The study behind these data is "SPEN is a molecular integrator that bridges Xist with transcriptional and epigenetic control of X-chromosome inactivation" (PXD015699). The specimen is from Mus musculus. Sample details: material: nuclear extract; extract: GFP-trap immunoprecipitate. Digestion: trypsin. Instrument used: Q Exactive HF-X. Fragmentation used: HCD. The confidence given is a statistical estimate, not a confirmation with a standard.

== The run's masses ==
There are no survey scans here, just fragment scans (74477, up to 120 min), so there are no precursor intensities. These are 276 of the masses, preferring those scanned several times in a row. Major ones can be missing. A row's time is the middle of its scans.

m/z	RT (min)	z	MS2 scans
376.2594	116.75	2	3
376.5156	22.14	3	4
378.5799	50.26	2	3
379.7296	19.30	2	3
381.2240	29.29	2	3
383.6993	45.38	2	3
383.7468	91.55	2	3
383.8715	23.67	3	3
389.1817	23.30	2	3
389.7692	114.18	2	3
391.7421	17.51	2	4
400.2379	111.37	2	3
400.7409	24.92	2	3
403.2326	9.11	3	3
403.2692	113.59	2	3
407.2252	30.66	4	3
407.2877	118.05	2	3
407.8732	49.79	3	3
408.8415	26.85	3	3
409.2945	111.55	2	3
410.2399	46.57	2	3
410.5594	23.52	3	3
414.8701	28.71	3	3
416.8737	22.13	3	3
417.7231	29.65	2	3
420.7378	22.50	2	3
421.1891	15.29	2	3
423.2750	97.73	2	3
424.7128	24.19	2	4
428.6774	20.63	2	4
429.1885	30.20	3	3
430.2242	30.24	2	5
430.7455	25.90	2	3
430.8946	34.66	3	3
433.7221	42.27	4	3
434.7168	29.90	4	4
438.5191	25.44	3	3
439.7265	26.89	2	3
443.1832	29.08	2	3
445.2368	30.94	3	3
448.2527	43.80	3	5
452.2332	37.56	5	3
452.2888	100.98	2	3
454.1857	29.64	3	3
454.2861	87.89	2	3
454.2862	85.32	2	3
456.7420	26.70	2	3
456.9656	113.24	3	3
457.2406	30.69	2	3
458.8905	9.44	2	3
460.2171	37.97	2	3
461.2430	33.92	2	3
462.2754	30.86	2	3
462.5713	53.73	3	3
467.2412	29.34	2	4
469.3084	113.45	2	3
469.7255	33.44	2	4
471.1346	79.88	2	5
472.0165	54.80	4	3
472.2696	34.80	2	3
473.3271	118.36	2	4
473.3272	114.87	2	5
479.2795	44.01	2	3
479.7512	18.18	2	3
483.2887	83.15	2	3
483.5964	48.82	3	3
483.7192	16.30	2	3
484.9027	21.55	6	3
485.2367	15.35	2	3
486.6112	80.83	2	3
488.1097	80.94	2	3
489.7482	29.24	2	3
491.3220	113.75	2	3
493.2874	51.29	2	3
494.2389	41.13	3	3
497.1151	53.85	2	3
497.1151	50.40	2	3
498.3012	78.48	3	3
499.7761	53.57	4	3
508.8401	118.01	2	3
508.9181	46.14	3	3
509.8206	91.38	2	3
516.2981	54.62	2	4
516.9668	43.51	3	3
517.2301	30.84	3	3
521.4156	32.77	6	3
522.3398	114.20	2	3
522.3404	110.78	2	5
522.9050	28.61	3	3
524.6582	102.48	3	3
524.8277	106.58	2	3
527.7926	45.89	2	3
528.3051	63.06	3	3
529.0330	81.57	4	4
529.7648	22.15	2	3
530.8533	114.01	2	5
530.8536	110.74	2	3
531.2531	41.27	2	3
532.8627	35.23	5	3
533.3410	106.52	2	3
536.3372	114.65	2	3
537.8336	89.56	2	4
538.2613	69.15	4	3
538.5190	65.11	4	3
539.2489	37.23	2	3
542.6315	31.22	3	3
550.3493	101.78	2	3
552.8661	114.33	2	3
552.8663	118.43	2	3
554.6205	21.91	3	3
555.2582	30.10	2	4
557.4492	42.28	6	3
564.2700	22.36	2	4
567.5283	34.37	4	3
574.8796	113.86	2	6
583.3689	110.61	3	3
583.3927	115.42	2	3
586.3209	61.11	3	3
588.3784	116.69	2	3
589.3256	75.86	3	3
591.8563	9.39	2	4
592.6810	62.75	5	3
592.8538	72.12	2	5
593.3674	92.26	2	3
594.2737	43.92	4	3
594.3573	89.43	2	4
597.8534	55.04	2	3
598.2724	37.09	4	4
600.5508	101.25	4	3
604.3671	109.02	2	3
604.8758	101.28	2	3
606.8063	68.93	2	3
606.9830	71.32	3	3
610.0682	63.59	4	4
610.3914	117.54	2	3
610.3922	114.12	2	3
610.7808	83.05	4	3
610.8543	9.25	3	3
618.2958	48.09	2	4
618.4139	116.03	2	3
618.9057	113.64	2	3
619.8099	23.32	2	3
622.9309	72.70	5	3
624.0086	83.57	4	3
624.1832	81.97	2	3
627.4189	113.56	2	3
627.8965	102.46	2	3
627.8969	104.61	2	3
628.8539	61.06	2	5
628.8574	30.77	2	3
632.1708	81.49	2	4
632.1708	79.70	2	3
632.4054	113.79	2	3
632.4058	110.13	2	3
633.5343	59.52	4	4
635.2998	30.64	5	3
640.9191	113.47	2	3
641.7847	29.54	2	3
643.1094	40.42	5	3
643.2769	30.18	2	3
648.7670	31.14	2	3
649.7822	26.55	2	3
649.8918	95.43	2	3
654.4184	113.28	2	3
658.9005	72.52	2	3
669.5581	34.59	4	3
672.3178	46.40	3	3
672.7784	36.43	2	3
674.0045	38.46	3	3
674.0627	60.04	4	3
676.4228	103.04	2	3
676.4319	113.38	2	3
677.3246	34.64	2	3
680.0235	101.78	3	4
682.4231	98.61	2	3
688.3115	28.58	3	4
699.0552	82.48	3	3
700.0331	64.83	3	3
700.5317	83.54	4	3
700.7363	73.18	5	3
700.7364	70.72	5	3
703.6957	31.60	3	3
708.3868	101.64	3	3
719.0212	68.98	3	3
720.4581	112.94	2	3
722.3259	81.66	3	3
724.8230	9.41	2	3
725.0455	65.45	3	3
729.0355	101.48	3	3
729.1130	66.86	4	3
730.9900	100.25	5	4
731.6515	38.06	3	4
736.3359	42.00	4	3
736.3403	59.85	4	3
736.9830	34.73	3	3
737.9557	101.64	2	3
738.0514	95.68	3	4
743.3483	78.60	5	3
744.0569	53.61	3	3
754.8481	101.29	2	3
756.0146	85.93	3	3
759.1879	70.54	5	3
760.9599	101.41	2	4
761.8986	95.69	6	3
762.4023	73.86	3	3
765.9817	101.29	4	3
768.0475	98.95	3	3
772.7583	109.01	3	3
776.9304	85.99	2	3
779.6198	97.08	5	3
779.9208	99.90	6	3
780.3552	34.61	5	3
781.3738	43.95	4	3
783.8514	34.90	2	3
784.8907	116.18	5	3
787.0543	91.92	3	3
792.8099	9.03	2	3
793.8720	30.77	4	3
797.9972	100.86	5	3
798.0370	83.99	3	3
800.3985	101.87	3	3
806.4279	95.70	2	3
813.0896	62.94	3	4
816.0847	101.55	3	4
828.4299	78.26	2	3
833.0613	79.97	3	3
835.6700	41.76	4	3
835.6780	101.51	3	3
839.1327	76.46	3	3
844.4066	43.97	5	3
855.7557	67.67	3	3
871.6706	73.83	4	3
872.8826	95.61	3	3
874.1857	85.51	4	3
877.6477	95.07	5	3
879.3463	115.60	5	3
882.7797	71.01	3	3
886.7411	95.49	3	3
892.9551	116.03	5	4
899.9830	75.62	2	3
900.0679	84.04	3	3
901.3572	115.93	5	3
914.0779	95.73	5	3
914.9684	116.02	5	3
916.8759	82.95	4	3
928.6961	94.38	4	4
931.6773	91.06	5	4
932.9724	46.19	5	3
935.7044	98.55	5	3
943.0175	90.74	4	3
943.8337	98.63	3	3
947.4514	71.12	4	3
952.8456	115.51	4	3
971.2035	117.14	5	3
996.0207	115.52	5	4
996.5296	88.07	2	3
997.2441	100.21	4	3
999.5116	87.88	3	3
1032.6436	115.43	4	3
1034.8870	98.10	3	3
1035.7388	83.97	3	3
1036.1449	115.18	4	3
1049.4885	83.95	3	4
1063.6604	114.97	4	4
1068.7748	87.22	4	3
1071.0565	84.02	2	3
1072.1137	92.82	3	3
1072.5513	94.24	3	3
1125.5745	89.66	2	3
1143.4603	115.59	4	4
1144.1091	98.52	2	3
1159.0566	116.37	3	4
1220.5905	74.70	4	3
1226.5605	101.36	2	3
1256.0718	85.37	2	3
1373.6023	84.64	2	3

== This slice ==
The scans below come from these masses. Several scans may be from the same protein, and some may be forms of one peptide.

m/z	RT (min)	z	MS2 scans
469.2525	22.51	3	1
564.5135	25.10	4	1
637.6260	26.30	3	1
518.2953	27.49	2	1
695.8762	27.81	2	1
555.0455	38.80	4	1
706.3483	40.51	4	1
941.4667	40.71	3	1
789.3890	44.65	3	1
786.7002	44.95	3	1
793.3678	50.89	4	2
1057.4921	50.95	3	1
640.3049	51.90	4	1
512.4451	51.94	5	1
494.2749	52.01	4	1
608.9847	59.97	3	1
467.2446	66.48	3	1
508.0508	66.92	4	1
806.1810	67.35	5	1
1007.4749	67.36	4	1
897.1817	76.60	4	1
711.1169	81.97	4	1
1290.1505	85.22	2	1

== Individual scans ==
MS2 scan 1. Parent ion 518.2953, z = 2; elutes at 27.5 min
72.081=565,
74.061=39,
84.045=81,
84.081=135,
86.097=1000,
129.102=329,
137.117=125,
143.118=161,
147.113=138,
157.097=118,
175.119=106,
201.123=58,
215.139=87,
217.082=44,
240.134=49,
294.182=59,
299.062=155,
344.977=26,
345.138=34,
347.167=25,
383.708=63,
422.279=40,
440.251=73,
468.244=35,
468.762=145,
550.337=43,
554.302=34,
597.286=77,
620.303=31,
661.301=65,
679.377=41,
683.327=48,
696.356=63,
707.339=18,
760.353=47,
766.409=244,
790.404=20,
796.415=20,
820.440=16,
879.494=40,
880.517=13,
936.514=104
Labelled peaks: 147.11 -> y1 +K, 294.18 -> y2 +F, 422.28 -> y3 +K, 550.34 -> y4 +Q, 679.38 -> y5 +E, 766.41 -> y6 +S, 383.71 -> y6^2, 879.49 -> y7 +I, 440.25 -> y7^2, 936.51 -> y8 +G, 468.76 -> y8^2, 157.10 -> b2 +VG, 468.24 -> b5-18, 597.29 -> b6-17, 129.10 -> a2, 201.12 -> internal IS, 217.08 -> internal SE, 345.14 -> internal SEQ, 72.08 -> imm. V, 84.05 -> imm. E-18, 84.08 -> imm. K-17, 86.10 -> imm. L/I
Sequence: VGISEQKFK (99%)

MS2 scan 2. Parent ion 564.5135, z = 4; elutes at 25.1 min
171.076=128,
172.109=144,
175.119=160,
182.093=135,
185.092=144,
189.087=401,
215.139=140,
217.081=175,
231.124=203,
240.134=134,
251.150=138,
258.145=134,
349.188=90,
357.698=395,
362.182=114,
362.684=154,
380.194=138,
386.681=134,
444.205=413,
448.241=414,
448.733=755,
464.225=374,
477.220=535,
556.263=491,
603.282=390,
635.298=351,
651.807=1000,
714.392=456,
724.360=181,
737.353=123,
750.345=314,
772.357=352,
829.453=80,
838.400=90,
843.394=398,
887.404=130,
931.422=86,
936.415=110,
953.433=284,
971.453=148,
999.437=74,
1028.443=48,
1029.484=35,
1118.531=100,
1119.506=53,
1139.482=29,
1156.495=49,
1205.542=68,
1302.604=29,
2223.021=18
Labelled peaks: 635.30 -> y6, 772.36 -> y7 +H, 386.68 -> y7^2, 843.39 -> y8 +A, 971.45 -> y9 +Q, 1118.53 -> y10 +F, 1205.54 -> y11 +S, 603.28 -> y11^2, 1302.60 -> y12 +P, 651.81 -> y12^2, 887.40 -> y16^2, 217.08 -> b2 +SE, 724.36 -> b6, 362.68 -> b6^2, 838.40 -> b7 +N, 953.43 -> b8 +D, 477.22 -> b8^2, 258.15 -> y2-17, 464.23 -> b4-18, 936.42 -> b8-17, 1119.51 -> b10-18, 189.09 -> a2, 185.09 -> internal PS, 251.15 -> internal HL, 362.18 -> internal HLE-18, 380.19 -> internal HLE
Sequence: SEKHLENDPSFQAHDTSGQK (99%)

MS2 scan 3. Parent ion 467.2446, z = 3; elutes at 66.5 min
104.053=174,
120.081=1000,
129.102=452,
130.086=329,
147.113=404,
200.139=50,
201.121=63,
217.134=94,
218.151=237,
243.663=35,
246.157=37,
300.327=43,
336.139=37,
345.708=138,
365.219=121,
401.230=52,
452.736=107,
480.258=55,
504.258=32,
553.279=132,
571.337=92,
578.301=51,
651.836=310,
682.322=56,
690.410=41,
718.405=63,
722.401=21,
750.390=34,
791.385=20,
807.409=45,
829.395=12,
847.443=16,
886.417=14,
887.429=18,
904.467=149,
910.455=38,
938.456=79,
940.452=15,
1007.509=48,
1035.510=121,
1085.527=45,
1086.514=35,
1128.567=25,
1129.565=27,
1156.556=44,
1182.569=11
Labelled peaks: 147.11 -> y1 +K, 218.15 -> y2 +A, 365.22 -> y3 +F, 553.28 -> y5 +GM, 682.32 -> y6 +E, 829.40 -> y7 +F, 886.42 -> y8 +G, 578.30 -> y10^2 +RI, 651.84 -> y11^2 +F, 401.23 -> b3 +PFR, 201.12 -> b3^2, 571.34 -> b5 +IG, 718.41 -> b6 +F, 847.44 -> b7 +E, 904.47 -> b8 +G, 452.74 -> b8^2, 1035.51 -> b9 +M, 1182.57 -> b10 +F, 129.10 -> y1-18, 130.09 -> y1-17, 200.14 -> y2-18, 887.43 -> b8-17, 217.13 -> a2, 690.41 -> a6, 1007.51 -> a9, 336.14 -> internal GMF, 104.05 -> imm. M, 120.08 -> imm. F
Sequence: PFRIGFEGMFAK (99%)

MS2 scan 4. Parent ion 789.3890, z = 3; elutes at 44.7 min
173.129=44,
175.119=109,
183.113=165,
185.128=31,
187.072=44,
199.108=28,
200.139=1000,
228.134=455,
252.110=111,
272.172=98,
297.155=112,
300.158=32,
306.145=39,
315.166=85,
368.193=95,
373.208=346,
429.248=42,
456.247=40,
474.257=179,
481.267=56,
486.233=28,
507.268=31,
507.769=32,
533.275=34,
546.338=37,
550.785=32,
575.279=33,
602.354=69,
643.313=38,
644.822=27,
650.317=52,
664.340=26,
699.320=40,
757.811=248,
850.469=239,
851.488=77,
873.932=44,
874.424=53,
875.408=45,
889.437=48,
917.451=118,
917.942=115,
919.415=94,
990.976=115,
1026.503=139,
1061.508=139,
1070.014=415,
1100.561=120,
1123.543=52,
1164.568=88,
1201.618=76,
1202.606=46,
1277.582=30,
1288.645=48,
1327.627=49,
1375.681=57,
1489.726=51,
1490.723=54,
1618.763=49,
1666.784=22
Labelled peaks: 373.21 -> y3 +PEK, 474.26 -> y4 +T, 602.35 -> y5 +K, 850.47 -> y7 +TF, 507.27 -> y8^2 +Y, 1100.56 -> y9 +S, 550.79 -> y9^2, 1201.62 -> y10 +T, 1288.65 -> y11 +S, 644.82 -> y11^2, 1375.68 -> y12 +S, 1489.73 -> y13 +N, 1618.76 -> y14 +E, 873.93 -> y15^2 +K, 917.45 -> y16^2 +S, 990.98 -> y17^2 +F, 1026.50 -> y18^2 +A, 1070.01 -> y19^2 +S, 228.13 -> b2 +NL, 315.17 -> b3 +S, 533.28 -> b5 +AF, 456.25 -> y4-18, 297.16 -> b3-18, 368.19 -> b4-18, 1061.51 -> b10-17, 200.14 -> a2, 199.11 -> internal TP, 306.15 -> internal SAF, 507.77 -> y8^2 isotope, 1490.72 -> y13 isotope
Sequence: NLSAFSKENSSTSYTFKTPEK (99%)

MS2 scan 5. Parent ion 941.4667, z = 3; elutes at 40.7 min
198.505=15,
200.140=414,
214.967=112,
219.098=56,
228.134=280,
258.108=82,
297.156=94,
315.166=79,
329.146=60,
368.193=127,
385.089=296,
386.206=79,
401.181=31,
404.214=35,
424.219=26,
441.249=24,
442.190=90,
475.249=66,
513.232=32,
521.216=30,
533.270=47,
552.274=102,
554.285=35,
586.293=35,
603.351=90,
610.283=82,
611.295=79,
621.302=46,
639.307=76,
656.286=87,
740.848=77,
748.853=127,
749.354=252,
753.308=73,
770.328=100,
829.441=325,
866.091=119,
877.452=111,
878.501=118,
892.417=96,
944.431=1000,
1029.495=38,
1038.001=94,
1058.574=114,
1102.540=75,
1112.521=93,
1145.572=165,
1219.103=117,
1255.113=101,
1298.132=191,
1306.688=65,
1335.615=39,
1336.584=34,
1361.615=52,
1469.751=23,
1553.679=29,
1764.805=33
Against scan 4, the neutral mass is about 456.23 Da heavier. Recurring here: scan 4's b2, b3 and b5. Shifted by that mass, divided by the ion's charge: scan 4's y3 to 829.44 (y7 here), y5 to 1058.57 (y9 here), y7 to 1306.69 (y11 here), y16^2 to 1145.57 (y20^2 here), y17^2 to 1219.10 (y21^2 here).
Labelled peaks: 404.21 -> y3 +QEK, 475.25 -> y4 +A, 603.35 -> y5 +K, 829.44 -> y7 +PE, 1058.57 -> y9 +KT, 1306.69 -> y11 +TF, 1469.75 -> y12 +Y, 1038.00 -> y18^2, 1145.57 -> y20^2 +SK, 1219.10 -> y21^2 +F, 1298.13 -> y23^2 +SA, 228.13 -> b2 +NL, 315.17 -> b3 +S, 386.21 -> b4 +A, 533.27 -> b5 +F, 877.45 -> b8 +SKE, 1764.81 -> b16, 1029.50 -> y18-17^2, 297.16 -> b3-18, 368.19 -> b4-18, 1335.62 -> b13-18, 1336.58 -> b13-17, 200.14 -> a2, 258.11 -> internal QE, 329.15 -> internal AQE
Sequence: NLSAFSKENSSTSYTFKTPEKAQEK (99%)

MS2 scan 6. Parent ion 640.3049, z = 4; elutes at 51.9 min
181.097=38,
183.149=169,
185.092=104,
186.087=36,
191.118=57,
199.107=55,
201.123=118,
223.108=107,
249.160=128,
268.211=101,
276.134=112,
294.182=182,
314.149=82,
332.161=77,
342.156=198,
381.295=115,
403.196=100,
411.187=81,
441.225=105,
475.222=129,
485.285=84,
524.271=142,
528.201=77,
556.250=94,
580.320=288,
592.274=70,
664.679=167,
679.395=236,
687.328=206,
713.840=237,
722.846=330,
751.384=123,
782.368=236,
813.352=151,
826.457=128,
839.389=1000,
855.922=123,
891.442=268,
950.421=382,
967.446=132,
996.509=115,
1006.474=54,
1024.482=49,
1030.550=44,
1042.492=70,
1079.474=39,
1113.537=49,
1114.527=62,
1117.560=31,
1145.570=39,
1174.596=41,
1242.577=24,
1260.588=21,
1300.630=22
Labelled peaks: 294.18 -> y2 +FK, 524.27 -> y4 +TE, 782.37 -> y7 +GSN, 839.39 -> y8 +G, 967.45 -> y9 +Q, 342.16 -> b3 +FGH, 441.23 -> b4 +V, 556.25 -> b5 +D, 813.35 -> b7 +QE, 1042.49 -> b9 +KT, 687.33 -> b12^2 +PSF, 722.85 -> b13^2 +A, 950.42 -> y9-17, 475.22 -> y9-18^2, 1024.48 -> b9-18, 713.84 -> b13-18^2, 181.10 -> internal TP-18, 185.09 -> internal PS, 186.09 -> internal QG, 199.11 -> internal TP, 276.13 -> internal FQ, 314.15 -> internal PSF-18, 332.16 -> internal PSF, 403.20 -> internal PSFA
Sequence: FGHVDQEKTPSFAFQGGSNTEFK (99%)

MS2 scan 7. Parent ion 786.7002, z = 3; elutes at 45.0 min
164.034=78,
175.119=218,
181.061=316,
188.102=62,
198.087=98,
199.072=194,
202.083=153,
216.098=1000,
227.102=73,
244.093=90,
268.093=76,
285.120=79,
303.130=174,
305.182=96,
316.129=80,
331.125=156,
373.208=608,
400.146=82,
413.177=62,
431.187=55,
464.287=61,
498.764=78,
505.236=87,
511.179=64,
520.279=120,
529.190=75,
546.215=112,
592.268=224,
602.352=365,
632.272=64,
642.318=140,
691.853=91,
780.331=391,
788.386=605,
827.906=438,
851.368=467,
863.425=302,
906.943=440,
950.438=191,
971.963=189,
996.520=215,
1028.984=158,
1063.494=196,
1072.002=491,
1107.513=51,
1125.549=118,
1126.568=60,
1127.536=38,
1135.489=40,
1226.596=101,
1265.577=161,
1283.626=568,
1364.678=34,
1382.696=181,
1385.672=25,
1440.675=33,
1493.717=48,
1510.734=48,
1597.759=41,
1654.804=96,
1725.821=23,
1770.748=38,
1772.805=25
Labelled peaks: 373.21 -> y3 +PEK, 520.28 -> y4 +F, 996.52 -> y8, 498.76 -> y8^2, 1125.55 -> y9 +E, 1226.60 -> y10 +T, 1283.63 -> y11 +G, 642.32 -> y11^2, 1382.70 -> y12 +V, 691.85 -> y12^2, 1654.80 -> y15 +GSQ, 827.91 -> y15^2, 863.43 -> y16^2 +A, 906.94 -> y17^2 +S, 1072.00 -> y20^2 +SNE, 216.10 -> b2 +SQ, 303.13 -> b3 +S, 546.22 -> b5 +NE, 1364.68 -> y12-18, 1493.72 -> y13-17, 1063.49 -> y20-17^2, 198.09 -> b2-18, 199.07 -> b2-17, 285.12 -> b3-18, 400.15 -> b4-17, 529.19 -> b5-17, 188.10 -> a2, 202.08 -> internal SN, 227.10 -> internal PE, 244.09 -> internal NE, 331.13 -> internal SNE
Sequence: SQSNESAGSQVGTEFKSNFPEK (99%)

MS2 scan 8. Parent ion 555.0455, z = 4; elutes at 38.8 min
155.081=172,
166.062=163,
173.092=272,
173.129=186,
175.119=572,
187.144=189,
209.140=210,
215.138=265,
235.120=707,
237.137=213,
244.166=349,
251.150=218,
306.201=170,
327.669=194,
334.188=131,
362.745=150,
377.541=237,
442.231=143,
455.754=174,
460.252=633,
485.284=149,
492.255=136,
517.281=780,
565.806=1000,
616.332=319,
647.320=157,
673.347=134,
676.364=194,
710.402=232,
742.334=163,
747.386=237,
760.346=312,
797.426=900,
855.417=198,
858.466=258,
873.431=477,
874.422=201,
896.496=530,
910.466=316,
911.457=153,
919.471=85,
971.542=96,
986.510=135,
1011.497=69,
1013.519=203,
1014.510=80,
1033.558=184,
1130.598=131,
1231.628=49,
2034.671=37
Labelled peaks: 175.12 -> y1 +R, 460.25 -> y4 +STP, 710.40 -> y6 +HL, 797.43 -> y7 +S, 896.50 -> y8 +V, 1033.56 -> y9 +H, 517.28 -> y9^2, 1130.60 -> y10 +P, 565.81 -> y10^2, 377.54 -> y10^3, 616.33 -> y11^2 +T, 173.09 -> b2 +TA, 760.35 -> b7, 873.43 -> b8 +L, 986.51 -> b9 +I, 155.08 -> b2-18, 742.33 -> b7-18, 855.42 -> b8-18, 1013.52 -> b19-17^2, 187.14 -> internal IT-28, 209.14 -> internal HV-28, 215.14 -> internal IT, 235.12 -> internal PH, 237.14 -> internal HV, 251.15 -> internal HL, 334.19 -> internal PHV
Sequence: TAQEKDSLITPHVSHLSTPR (99%)

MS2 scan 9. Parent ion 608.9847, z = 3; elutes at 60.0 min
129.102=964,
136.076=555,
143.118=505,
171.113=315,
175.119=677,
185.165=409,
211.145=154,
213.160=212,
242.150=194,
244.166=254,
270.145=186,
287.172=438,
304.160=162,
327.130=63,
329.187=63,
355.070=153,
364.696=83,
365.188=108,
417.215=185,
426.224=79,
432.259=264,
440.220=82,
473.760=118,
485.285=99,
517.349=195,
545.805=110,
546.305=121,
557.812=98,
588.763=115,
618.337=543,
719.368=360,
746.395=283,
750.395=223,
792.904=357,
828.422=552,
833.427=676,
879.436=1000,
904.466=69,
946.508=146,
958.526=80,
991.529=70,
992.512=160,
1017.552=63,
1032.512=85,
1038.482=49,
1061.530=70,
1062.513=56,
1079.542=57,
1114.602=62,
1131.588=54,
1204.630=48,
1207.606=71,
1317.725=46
Labelled peaks: 175.12 -> y1 +R, 304.16 -> y2 +E, 432.26 -> y3 +K, 618.34 -> y4 +W, 746.40 -> y5 +Q, 833.43 -> y6 +S, 417.22 -> y6^2, 946.51 -> y7 +I, 473.76 -> y7^2, 750.40 -> b6, 879.44 -> b7 +E, 440.22 -> b7^2, 992.51 -> b8 +I, 1079.54 -> b9 +S, 1207.61 -> b10 +Q, 364.70 -> y5-18^2, 365.19 -> y5-17^2, 1061.53 -> b9-18, 1062.51 -> b9-17
Sequence: LFRFDAEISQWKER (99%)

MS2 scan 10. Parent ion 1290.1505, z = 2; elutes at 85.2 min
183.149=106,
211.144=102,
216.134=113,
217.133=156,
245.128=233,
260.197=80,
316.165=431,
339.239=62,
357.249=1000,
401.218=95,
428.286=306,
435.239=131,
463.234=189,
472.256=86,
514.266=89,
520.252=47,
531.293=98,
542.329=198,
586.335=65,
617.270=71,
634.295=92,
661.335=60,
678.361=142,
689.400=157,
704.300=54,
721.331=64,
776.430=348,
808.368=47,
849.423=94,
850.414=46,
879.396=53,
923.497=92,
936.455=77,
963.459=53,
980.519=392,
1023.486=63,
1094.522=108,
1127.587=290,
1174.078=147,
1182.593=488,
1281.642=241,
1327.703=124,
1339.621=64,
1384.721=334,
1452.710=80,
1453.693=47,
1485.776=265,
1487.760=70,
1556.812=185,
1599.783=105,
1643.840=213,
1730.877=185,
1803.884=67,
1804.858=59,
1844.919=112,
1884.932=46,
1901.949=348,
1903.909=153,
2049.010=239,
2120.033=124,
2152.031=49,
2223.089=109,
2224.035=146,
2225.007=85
Labelled peaks: 260.20 -> y2 +LK, 357.25 -> y3 +P, 428.29 -> y4 +A, 542.33 -> y5 +N, 689.40 -> y6 +F, 776.43 -> y7 +S, 923.50 -> y8 +F, 980.52 -> y9 +G, 1127.59 -> y10 +F, 1327.70 -> y12 +SL, 1384.72 -> y13 +G, 1485.78 -> y14 +T, 1556.81 -> y15 +A, 1643.84 -> y16 +S, 1730.88 -> y17 +S, 1844.92 -> y18 +N, 1901.95 -> y19 +G, 2049.01 -> y20 +F, 2120.03 -> y21 +A, 1182.59 -> y23^2 +PF, 216.13 -> b2 +SK, 531.29 -> b5 +PFA, 678.36 -> b6 +F, 849.42 -> b8 +GN, 936.46 -> b9 +S, 1023.49 -> b10 +S, 1094.52 -> b11 +A, 1339.62 -> b14 +TGS, 1452.71 -> b15 +L, 1599.78 -> b16 +F, 1803.88 -> b18 +GF, 2152.03 -> b21 +SFN, 339.24 -> y3-18, 1884.93 -> y19-17, 1174.08 -> y23-17^2, 514.27 -> b5-17, 661.34 -> b6-17, 1281.64 -> p-17^2, 183.15 -> internal PL-28, 211.14 -> internal PL, 217.13 -> internal PF-28, 245.13 -> internal PF, 316.17 -> internal PFA, 463.23 -> internal PFAF, 520.25 -> internal PFAFG, 634.30 -> internal PFAFGN
Sequence: SKPFAFGNSSATGSLFGFSFNAPLK (99%)

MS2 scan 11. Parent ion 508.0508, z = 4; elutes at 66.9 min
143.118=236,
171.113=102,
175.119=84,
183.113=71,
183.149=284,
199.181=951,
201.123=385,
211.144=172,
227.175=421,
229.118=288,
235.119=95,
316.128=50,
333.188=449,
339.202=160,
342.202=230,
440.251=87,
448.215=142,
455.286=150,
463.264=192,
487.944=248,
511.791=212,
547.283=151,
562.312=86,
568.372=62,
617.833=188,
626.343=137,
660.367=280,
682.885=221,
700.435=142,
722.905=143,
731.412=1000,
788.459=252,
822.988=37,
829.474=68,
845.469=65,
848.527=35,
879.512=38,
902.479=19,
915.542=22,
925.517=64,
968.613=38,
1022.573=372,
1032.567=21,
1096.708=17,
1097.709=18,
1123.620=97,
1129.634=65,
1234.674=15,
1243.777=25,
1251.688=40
Labelled peaks: 175.12 -> y1 +R, 333.19 -> y3 +TG, 448.22 -> y4 +D, 547.28 -> y5 +V, 660.37 -> y6 +L, 788.46 -> y7 +K, 925.52 -> y8 +H, 463.26 -> y8^2, 1022.57 -> y9 +P, 511.79 -> y9^2, 1123.62 -> y10 +T, 562.31 -> y10^2, 1251.69 -> y11 +Q, 626.34 -> y11^2, 682.89 -> y12^2 +L, 731.41 -> y13^2 +P, 487.94 -> y13^3, 845.47 -> y15^2 +DI, 227.18 -> b2 +LL, 455.29 -> b4 +LD, 568.37 -> b5 +I, 617.83 -> y11-17^2, 722.91 -> y13-17^2, 199.18 -> a2, 183.15 -> internal IP-28, 201.12 -> internal LD-28, 211.14 -> internal IP, 229.12 -> internal LD, 235.12 -> internal PH, 339.20 -> internal PLQ, 342.20 -> internal LLD, 440.25 -> internal PLQT
Sequence: LLLDIPLQTPHKLVDTGR (99%)

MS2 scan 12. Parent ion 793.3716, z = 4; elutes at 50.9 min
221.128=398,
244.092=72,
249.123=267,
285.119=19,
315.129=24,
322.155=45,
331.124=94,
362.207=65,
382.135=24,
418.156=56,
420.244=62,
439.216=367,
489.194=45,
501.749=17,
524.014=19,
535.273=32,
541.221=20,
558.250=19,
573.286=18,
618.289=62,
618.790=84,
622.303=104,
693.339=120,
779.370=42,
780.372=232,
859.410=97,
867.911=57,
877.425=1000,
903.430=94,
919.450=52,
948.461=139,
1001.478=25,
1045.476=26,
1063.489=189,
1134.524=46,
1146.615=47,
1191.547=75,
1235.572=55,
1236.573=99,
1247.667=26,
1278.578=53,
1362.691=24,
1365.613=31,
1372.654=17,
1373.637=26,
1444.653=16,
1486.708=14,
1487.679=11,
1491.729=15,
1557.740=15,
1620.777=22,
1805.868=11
Labelled peaks: 420.24 -> y4, 535.27 -> y5 +D, 622.30 -> y6 +S, 693.34 -> y7 +A, 780.37 -> y8 +S, 877.43 -> y9 +P, 439.22 -> y9^2, 948.46 -> y10 +A, 1063.49 -> y11 +D, 1134.52 -> y12 +A, 1191.55 -> y13 +G, 1278.58 -> y14 +S, 1365.61 -> y15 +S, 249.12 -> b2 +TF, 362.21 -> b3 +L, 919.45 -> b8, 1146.62 -> b10 +KV, 1247.67 -> b11 +T, 1362.69 -> b12 +D, 1491.73 -> b13 +E, 1620.78 -> b14 +E, 867.91 -> b15^2 +N, 1805.87 -> b16 +A, 903.43 -> b16^2, 859.41 -> y9-18, 1045.48 -> y11-18, 221.13 -> a2, 244.09 -> internal DQ, 315.13 -> internal ENA, 331.12 -> internal TND
Sequence: TFLTNDQVKVTDEENASSGADAPSASDTTAK (99%)

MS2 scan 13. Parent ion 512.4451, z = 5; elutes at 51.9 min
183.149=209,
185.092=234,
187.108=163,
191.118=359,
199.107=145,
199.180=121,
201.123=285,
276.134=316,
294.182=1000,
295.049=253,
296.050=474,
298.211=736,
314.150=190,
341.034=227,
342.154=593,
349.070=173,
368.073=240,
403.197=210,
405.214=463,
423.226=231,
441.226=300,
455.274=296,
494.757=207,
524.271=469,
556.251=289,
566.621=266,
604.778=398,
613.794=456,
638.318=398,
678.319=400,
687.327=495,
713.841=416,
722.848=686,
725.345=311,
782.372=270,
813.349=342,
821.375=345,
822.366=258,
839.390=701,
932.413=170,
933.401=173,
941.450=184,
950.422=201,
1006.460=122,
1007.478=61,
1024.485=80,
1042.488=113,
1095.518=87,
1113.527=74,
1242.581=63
The same neutral mass as scan 6, at another charge and at about the same time. Recurring here: that scan's b7, b9, b12^2, b13^2, y2, y4, y7 and y8.
Labelled peaks: 294.18 -> y2 +FK, 423.23 -> y3 +E, 524.27 -> y4 +T, 638.32 -> y5 +N, 725.35 -> y6 +S, 782.37 -> y7 +G, 839.39 -> y8 +G, 342.15 -> b3 +FGH, 441.23 -> b4 +V, 556.25 -> b5 +D, 813.35 -> b7 +QE, 941.45 -> b8 +K, 1042.49 -> b9 +T, 613.79 -> b11^2 +PS, 687.33 -> b12^2 +F, 722.85 -> b13^2 +A, 405.21 -> y3-18, 821.38 -> y8-18, 822.37 -> y8-17, 950.42 -> y9-17, 1024.49 -> b9-18, 678.32 -> b12-18^2, 713.84 -> b13-18^2, 185.09 -> internal PS, 199.11 -> internal TP, 276.13 -> internal FQ, 403.20 -> internal PSFA
Sequence: FGHVDQEKTPSFAFQGGSNTEFK (99%)

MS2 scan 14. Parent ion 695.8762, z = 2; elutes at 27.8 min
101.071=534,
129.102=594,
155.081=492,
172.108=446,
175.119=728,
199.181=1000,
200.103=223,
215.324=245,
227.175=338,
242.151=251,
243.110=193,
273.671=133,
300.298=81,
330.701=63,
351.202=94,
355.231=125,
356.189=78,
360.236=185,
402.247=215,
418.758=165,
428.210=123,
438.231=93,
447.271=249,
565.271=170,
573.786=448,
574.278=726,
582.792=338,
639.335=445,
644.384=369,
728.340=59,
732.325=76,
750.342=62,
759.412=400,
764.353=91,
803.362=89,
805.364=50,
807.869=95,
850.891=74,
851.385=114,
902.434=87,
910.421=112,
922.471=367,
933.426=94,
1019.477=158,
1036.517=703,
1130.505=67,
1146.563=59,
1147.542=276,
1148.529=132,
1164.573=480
Labelled peaks: 175.12 -> y1 +R, 402.25 -> y3 +QV, 644.38 -> y5 +NK, 759.41 -> y6 +D, 922.47 -> y7 +Y, 1036.52 -> y8 +N, 1164.57 -> y9 +Q, 582.79 -> y9^2, 639.34 -> y10^2 +L, 227.18 -> b2 +IL, 355.23 -> b3 +Q, 1019.48 -> y8-17, 1146.56 -> y9-18, 1147.54 -> y9-17, 573.79 -> y9-18^2, 574.28 -> y9-17^2, 199.18 -> a2, 242.15 -> internal LQ, 243.11 -> internal QN, 101.07 -> imm. Q
Sequence: ILQNYDNKQVR (99%)

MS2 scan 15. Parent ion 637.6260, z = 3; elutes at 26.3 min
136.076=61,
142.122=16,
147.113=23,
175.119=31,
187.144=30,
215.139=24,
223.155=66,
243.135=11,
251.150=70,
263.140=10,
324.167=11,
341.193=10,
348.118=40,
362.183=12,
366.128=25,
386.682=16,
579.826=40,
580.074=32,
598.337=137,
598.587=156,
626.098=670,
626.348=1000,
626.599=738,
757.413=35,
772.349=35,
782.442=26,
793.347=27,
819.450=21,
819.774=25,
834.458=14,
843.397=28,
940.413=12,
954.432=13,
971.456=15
Relative to scan 2, the neutral mass is about 344.17 Da lighter. Recurring here: that scan's y7, y7^2, y8 and y9.
Labelled peaks: 147.11 -> y1 +K, 772.35 -> y7, 386.68 -> y7^2, 843.40 -> y8 +A, 971.46 -> y9 +Q, 251.15 -> b2 +HL, 793.35 -> b7, 940.41 -> b8 +F, 954.43 -> y9-17, 362.18 -> b3-18, 223.16 -> a2
Sequence: HLENDPSFQAHDTSGQK (90%)

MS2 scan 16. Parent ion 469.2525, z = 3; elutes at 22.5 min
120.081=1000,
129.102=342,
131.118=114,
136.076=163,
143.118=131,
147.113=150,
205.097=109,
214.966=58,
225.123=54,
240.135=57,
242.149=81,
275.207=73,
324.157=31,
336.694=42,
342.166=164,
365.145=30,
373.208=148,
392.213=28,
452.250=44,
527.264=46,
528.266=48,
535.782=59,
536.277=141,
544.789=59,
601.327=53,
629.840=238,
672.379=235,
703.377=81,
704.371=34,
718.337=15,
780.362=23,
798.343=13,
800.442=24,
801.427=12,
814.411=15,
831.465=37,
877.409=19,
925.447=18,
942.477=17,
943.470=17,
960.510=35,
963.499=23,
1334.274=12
Labelled peaks: 147.11 -> y1 +K, 275.21 -> y2 +K, 831.47 -> y7, 960.51 -> y8 +E, 544.79 -> y9^2 +Q, 601.33 -> y10^2 +I, 629.84 -> y11^2 +G, 205.10 -> b2 +FG, 703.38 -> b6, 129.10 -> y1-18, 535.78 -> y9-18^2, 536.28 -> y9-17^2, 242.15 -> internal IQ, 120.08 -> imm. F
Sequence: FGIQEKGNQEKK (99%)

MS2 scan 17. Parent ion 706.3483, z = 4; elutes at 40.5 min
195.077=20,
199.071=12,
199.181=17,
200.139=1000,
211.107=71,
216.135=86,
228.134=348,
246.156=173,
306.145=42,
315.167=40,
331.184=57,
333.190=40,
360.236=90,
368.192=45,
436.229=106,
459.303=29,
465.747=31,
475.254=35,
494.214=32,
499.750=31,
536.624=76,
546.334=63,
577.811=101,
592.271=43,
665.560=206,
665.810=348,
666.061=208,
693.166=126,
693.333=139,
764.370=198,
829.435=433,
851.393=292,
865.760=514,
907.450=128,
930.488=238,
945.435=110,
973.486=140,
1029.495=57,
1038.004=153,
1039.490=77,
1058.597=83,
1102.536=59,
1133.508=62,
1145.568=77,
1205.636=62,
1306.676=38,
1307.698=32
Same neutral mass as scan 5, at another charge and at about the same time. The peaks in common include scan 5's b2, b3, y4, y7, y9, y11, y18^2 and y20^2.
Labelled peaks: 475.25 -> y4, 829.44 -> y7 +PEK, 930.49 -> y8 +T, 465.75 -> y8^2, 1058.60 -> y9 +K, 1205.64 -> y10 +F, 1306.68 -> y11 +T, 973.49 -> y17^2, 1038.00 -> y18^2 +E, 1145.57 -> y20^2 +SK, 865.76 -> y23^3 +SAF, 228.13 -> b2 +NL, 315.17 -> b3 +S, 907.45 -> y16-18^2, 1029.50 -> y18-17^2, 211.11 -> b2-17, 368.19 -> b4-18, 200.14 -> a2, 216.14 -> internal SK, 306.15 -> internal SAF
Sequence: NLSAFSKENSSTSYTFKTPEKAQEK (90%)

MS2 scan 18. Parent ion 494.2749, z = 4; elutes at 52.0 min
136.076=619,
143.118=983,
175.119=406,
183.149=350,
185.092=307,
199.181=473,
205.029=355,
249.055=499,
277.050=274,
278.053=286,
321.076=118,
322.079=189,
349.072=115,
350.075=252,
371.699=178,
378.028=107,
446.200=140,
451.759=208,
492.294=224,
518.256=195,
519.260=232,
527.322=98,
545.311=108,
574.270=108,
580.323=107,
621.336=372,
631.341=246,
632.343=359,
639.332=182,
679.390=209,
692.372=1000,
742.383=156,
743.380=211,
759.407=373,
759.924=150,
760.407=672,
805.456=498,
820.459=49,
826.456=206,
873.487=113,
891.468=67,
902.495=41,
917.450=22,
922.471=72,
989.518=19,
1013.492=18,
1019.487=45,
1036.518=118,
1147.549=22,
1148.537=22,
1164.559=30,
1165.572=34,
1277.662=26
Against scan 14, this peptide measures about 583.33 Da heavier. Recurring here: scan 14's y1, y6, y7, y8 and y10^2.
Labelled peaks: 175.12 -> y1 +R, 759.41 -> y6, 922.47 -> y7 +Y, 1036.52 -> y8 +N, 1277.66 -> y10 +LQ, 639.33 -> y10^2, 759.92 -> y12^2 +KI, 902.50 -> y15^2 +GDI, 742.38 -> y6-17, 371.70 -> y6-17^2, 1019.49 -> y8-17, 1147.55 -> y9-17, 574.27 -> y9-17^2, 143.12 -> a2, 519.26 -> internal LQNY, 136.08 -> imm. Y
Sequence: GIGDIKILQNYDNKQVR (99%)
Probable second peptide in the scan: SPIAEAVFR, charge 2, m/z 495.27; its peaks: 185.09 -> b2, 492.29 -> y4, 621.34 -> y5, 692.37 -> y6, 805.46 -> y7

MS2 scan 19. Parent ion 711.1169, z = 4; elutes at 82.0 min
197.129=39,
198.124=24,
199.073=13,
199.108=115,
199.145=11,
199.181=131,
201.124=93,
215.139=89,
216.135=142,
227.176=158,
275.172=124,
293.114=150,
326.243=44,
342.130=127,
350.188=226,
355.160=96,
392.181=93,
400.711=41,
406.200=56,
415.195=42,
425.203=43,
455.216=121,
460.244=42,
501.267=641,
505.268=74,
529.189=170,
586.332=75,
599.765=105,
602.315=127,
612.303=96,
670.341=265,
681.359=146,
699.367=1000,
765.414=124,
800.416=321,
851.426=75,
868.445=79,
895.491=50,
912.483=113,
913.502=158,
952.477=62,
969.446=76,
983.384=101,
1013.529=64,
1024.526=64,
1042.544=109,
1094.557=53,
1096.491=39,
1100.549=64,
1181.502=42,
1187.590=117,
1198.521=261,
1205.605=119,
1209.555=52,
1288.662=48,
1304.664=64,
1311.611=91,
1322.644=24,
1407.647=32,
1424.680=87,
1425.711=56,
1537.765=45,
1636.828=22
Labelled peaks: 275.17 -> y2 +QK, 501.27 -> y4 +PE, 602.32 -> y5 +T, 699.37 -> y6 +P, 350.19 -> y6^2, 800.42 -> y7 +T, 400.71 -> y7^2, 913.50 -> y8 +L, 1042.54 -> y9 +E, 1205.61 -> y10 +Y, 1304.66 -> y11 +V, 216.14 -> b2 +SK, 670.34 -> b6, 969.45 -> b9 +PSD, 1198.52 -> b11 +ND, 599.77 -> b11^2, 1311.61 -> b12 +I, 1424.68 -> b13 +L, 1537.77 -> b14 +I, 681.36 -> y6-18, 895.49 -> y8-18, 1024.53 -> y9-18, 1187.59 -> y10-18, 198.12 -> b2-18, 199.11 -> b2-17, 425.20 -> b4-17, 1181.50 -> b11-17, 197.13 -> internal LT-18, 199.18 -> internal IL-28, 215.14 -> internal LT, 227.18 -> internal IL, 293.11 -> internal YE, 326.24 -> internal LIV, 342.13 -> internal PED, 355.16 -> internal PEQ, 392.18 -> internal VYE, 406.20 -> internal YEL, 455.22 -> internal PEDL, 505.27 -> internal IVYE, 529.19 -> internal PSDND
Sequence: SKPEDLPSDNDILIVYELTPTPEQK (99%)
Probable second peptide in the scan: NGSGVVFGQTSSTFTFADLAK, charge 3, m/z 712.02; its peaks: 415.20 -> b5, 765.41 -> y7, 912.48 -> y8, 1013.53 -> y9

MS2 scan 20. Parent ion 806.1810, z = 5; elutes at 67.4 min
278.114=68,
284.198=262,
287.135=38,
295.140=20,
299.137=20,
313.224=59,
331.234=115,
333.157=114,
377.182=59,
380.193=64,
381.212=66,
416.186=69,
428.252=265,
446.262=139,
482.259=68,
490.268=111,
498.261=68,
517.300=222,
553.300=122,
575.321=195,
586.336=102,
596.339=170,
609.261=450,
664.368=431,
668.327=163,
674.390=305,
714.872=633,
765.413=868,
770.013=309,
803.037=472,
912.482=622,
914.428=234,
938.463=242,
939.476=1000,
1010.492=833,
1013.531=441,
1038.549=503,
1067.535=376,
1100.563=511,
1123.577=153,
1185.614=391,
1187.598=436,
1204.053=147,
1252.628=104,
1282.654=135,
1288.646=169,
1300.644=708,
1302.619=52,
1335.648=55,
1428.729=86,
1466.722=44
Labelled peaks: 331.23 -> y3 +LAK, 446.26 -> y4 +D, 517.30 -> y5 +A, 664.37 -> y6 +F, 765.41 -> y7 +T, 912.48 -> y8 +F, 1013.53 -> y9 +T, 1100.56 -> y10 +S, 1187.60 -> y11 +S, 1288.65 -> y12 +T, 380.19 -> b3 +HLE, 609.26 -> b5 +ND, 770.01 -> b22^3, 1204.05 -> b23^2 +V, 803.04 -> b23^3, 313.22 -> y3-18, 428.25 -> y4-18, 498.26 -> y9-18^2, 287.14 -> internal GQT, 333.16 -> internal FGQ
Sequence: HLENDPSFQAHDTSGQKN(+0.98)GSGVVFGQTSSTFTFADLAK (80%); alternatively HLENDPSFQAHDTSGQ(+0.98)KNGSGVVFGQTSSTFTFADLAK (5%)

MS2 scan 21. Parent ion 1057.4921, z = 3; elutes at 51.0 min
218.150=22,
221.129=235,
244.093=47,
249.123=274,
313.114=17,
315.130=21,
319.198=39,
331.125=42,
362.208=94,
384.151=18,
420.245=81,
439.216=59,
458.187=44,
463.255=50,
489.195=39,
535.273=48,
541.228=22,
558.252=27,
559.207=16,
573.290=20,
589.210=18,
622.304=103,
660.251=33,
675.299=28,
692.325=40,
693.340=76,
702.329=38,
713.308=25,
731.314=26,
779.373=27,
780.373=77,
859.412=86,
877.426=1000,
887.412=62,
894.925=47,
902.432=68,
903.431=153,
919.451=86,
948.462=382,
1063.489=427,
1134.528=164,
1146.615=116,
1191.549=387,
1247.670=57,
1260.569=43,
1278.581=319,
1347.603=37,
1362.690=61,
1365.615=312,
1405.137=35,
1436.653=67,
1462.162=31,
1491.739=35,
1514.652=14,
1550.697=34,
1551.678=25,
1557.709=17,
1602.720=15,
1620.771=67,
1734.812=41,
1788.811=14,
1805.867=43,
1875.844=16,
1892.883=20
Same neutral mass as scan 12, in a different charge state and at about the same time. The peaks in common include scan 12's y9, y9^2, y10, y11, y12, y13, y14 and y15.
Labelled peaks: 218.15 -> y2 +AK, 319.20 -> y3 +T, 420.25 -> y4 +T, 535.27 -> y5 +D, 622.30 -> y6 +S, 693.34 -> y7 +A, 780.37 -> y8 +S, 877.43 -> y9 +P, 439.22 -> y9^2, 948.46 -> y10 +A, 1063.49 -> y11 +D, 1134.53 -> y12 +A, 1191.55 -> y13 +G, 1278.58 -> y14 +S, 1365.62 -> y15 +S, 1436.65 -> y16 +A, 1550.70 -> y17 +N, 1405.14 -> y28^2, 249.12 -> b2 +TF, 362.21 -> b3 +L, 463.26 -> b4 +T, 692.33 -> b6 +ND, 919.45 -> b8 +QV, 1146.62 -> b10 +KV, 1247.67 -> b11 +T, 1362.69 -> b12 +D, 1491.74 -> b13 +E, 1620.77 -> b14 +E, 1734.81 -> b15 +N, 1805.87 -> b16 +A, 903.43 -> b16^2, 1892.88 -> b17 +S, 859.41 -> y9-18, 1260.57 -> y14-18, 1347.60 -> y15-18, 675.30 -> b6-17, 902.43 -> b8-17, 894.93 -> b16-17^2, 1875.84 -> b17-17, 221.13 -> a2, 244.09 -> internal DQ, 313.11 -> internal TND-18, 315.13 -> internal ENA, 331.13 -> internal TND, 458.19 -> internal PSASD
Sequence: TFLTNDQVKVTDEENASSGADAPSASDTTAK (99%)

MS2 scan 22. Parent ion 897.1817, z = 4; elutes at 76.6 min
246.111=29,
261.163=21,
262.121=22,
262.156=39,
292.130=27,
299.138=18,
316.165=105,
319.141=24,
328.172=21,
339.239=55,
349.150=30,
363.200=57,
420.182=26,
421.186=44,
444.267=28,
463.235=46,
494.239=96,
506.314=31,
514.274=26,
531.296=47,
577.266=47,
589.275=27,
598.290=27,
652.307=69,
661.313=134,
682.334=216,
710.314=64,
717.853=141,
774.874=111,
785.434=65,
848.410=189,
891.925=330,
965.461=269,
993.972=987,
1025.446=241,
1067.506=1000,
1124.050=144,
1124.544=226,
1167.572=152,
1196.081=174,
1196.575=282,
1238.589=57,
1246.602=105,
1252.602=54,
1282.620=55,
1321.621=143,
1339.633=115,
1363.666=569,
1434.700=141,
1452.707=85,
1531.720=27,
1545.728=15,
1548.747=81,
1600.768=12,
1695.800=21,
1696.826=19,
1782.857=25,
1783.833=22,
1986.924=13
Relative to scan 10, the neutral mass is about 1006.41 Da heavier. The peaks in common include that scan's b5, b14 and b15. Moved by the same mass: that scan's y3 to 1363.67 (y12 here), y4 to 1434.70 (y13 here), y5 to 1548.75 (y14 here), y6 to 1695.80 (y15 here), y7 to 1782.86 (y16 here).
Labelled peaks: 262.16 -> y2 +SR, 363.20 -> y3 +T, 494.24 -> y4 +M, 710.31 -> y6 +SE, 1025.45 -> y9 +NSN, 577.27 -> y10^2 +K, 1363.67 -> y12 +PL, 682.33 -> y12^2, 1434.70 -> y13 +A, 717.85 -> y13^2, 1548.75 -> y14 +N, 774.87 -> y14^2, 1695.80 -> y15 +F, 848.41 -> y15^2, 1782.86 -> y16 +S, 891.93 -> y16^2, 965.46 -> y17^2 +F, 1986.92 -> y18 +G, 993.97 -> y18^2, 1067.51 -> y19^2 +F, 1124.05 -> y20^2 +L, 1167.57 -> y21^2 +S, 1196.08 -> y22^2 +G, 1246.60 -> y23^2 +T, 531.30 -> b5, 598.29 -> b12^2, 1252.60 -> b13 +G, 1339.63 -> b14 +S, 1452.71 -> b15 +L, 1531.72 -> y14-17, 514.27 -> b5-17, 1321.62 -> b14-18, 661.31 -> b14-18^2, 262.12 -> internal FN, 292.13 -> internal GFS, 316.17 -> internal PFA, 319.14 -> internal FGN, 339.24 -> internal PLK, 349.15 -> internal SFN, 463.24 -> internal PFAF, 1124.54 -> y20^2 isotope, 1196.58 -> y22^2 isotope
Sequence: SKPFAFGNSSATGSLFGFSFNAPLKNSNSEMTSR (99%)

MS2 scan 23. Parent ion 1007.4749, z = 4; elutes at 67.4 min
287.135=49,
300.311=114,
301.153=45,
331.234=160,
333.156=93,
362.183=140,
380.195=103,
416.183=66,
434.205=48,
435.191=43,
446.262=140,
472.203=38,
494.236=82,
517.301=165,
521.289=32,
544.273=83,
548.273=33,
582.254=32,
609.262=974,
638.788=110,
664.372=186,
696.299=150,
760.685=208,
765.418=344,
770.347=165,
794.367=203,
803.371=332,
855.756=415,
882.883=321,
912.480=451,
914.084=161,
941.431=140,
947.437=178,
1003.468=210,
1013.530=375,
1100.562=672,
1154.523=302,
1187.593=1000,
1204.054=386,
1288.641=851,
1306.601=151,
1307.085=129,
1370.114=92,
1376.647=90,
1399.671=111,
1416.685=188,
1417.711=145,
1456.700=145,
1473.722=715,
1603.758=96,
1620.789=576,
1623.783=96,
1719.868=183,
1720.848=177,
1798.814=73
Labelled peaks: none
Sequence: none found

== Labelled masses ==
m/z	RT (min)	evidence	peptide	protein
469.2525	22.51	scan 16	FGIQEKGNQEKK	Ranbp2
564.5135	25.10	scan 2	SEKHLENDPSFQAHDTSGQK	Ranbp2
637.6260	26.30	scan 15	HLENDPSFQAHDTSGQK	Ranbp2
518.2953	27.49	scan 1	VGISEQKFK	Ranbp2
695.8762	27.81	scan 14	ILQNYDNKQVR	Ranbp2
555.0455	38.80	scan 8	TAQEKDSLITPHVSHLSTPR	Ranbp2
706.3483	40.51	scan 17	NLSAFSKENSSTSYTFKTPEKAQEK	Ranbp2
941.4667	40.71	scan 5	NLSAFSKENSSTSYTFKTPEKAQEK	Ranbp2
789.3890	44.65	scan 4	NLSAFSKENSSTSYTFKTPEK	Ranbp2
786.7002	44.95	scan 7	SQSNESAGSQVGTEFKSNFPEK	Ranbp2
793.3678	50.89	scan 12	TFLTNDQVKVTDEENASSGADAPSASDTTAK	Ranbp2
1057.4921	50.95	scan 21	TFLTNDQVKVTDEENASSGADAPSASDTTAK	Ranbp2
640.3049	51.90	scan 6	FGHVDQEKTPSFAFQGGSNTEFK	Ranbp2
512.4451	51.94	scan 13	FGHVDQEKTPSFAFQGGSNTEFK	Ranbp2
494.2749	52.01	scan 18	GIGDIKILQNYDNKQVR	Ranbp2
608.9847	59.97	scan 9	LFRFDAEISQWKER	Ranbp2
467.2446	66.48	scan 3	PFRIGFEGMFAK	Ranbp2
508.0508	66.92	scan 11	LLLDIPLQTPHKLVDTGR	Ranbp2
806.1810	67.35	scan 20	HLENDPSFQAHDTSGQKN(+0.98)GSGVVFGQTSSTFTFADLAK (uncertain)	Ranbp2
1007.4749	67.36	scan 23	no label	-
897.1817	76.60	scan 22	SKPFAFGNSSATGSLFGFSFNAPLKNSNSEMTSR	Ranbp2
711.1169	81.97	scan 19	SKPEDLPSDNDILIVYELTPTPEQK	Ranbp2
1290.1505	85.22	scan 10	SKPFAFGNSSATGSLFGFSFNAPLK	Ranbp2

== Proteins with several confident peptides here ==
- Scans 1, 2, 3, 4, 5, 6, 7, 8, 9, 10, 11, 12, 13, 14, 15, 16, 17, 18, 19, 20, 21 and 22: 19 peptides of E3 SUMO-protein ligase RanBP2 (Ranbp2, Q9ERU9). These scans cover residues 1546-1557, 1662-1683, 1687-1718, 1737-1789, 1879-1892, 1982-1999, 2019-2049, 2190-2206, 2278-2297, 2368-2401 and 2433-2482 of its 3053 residues.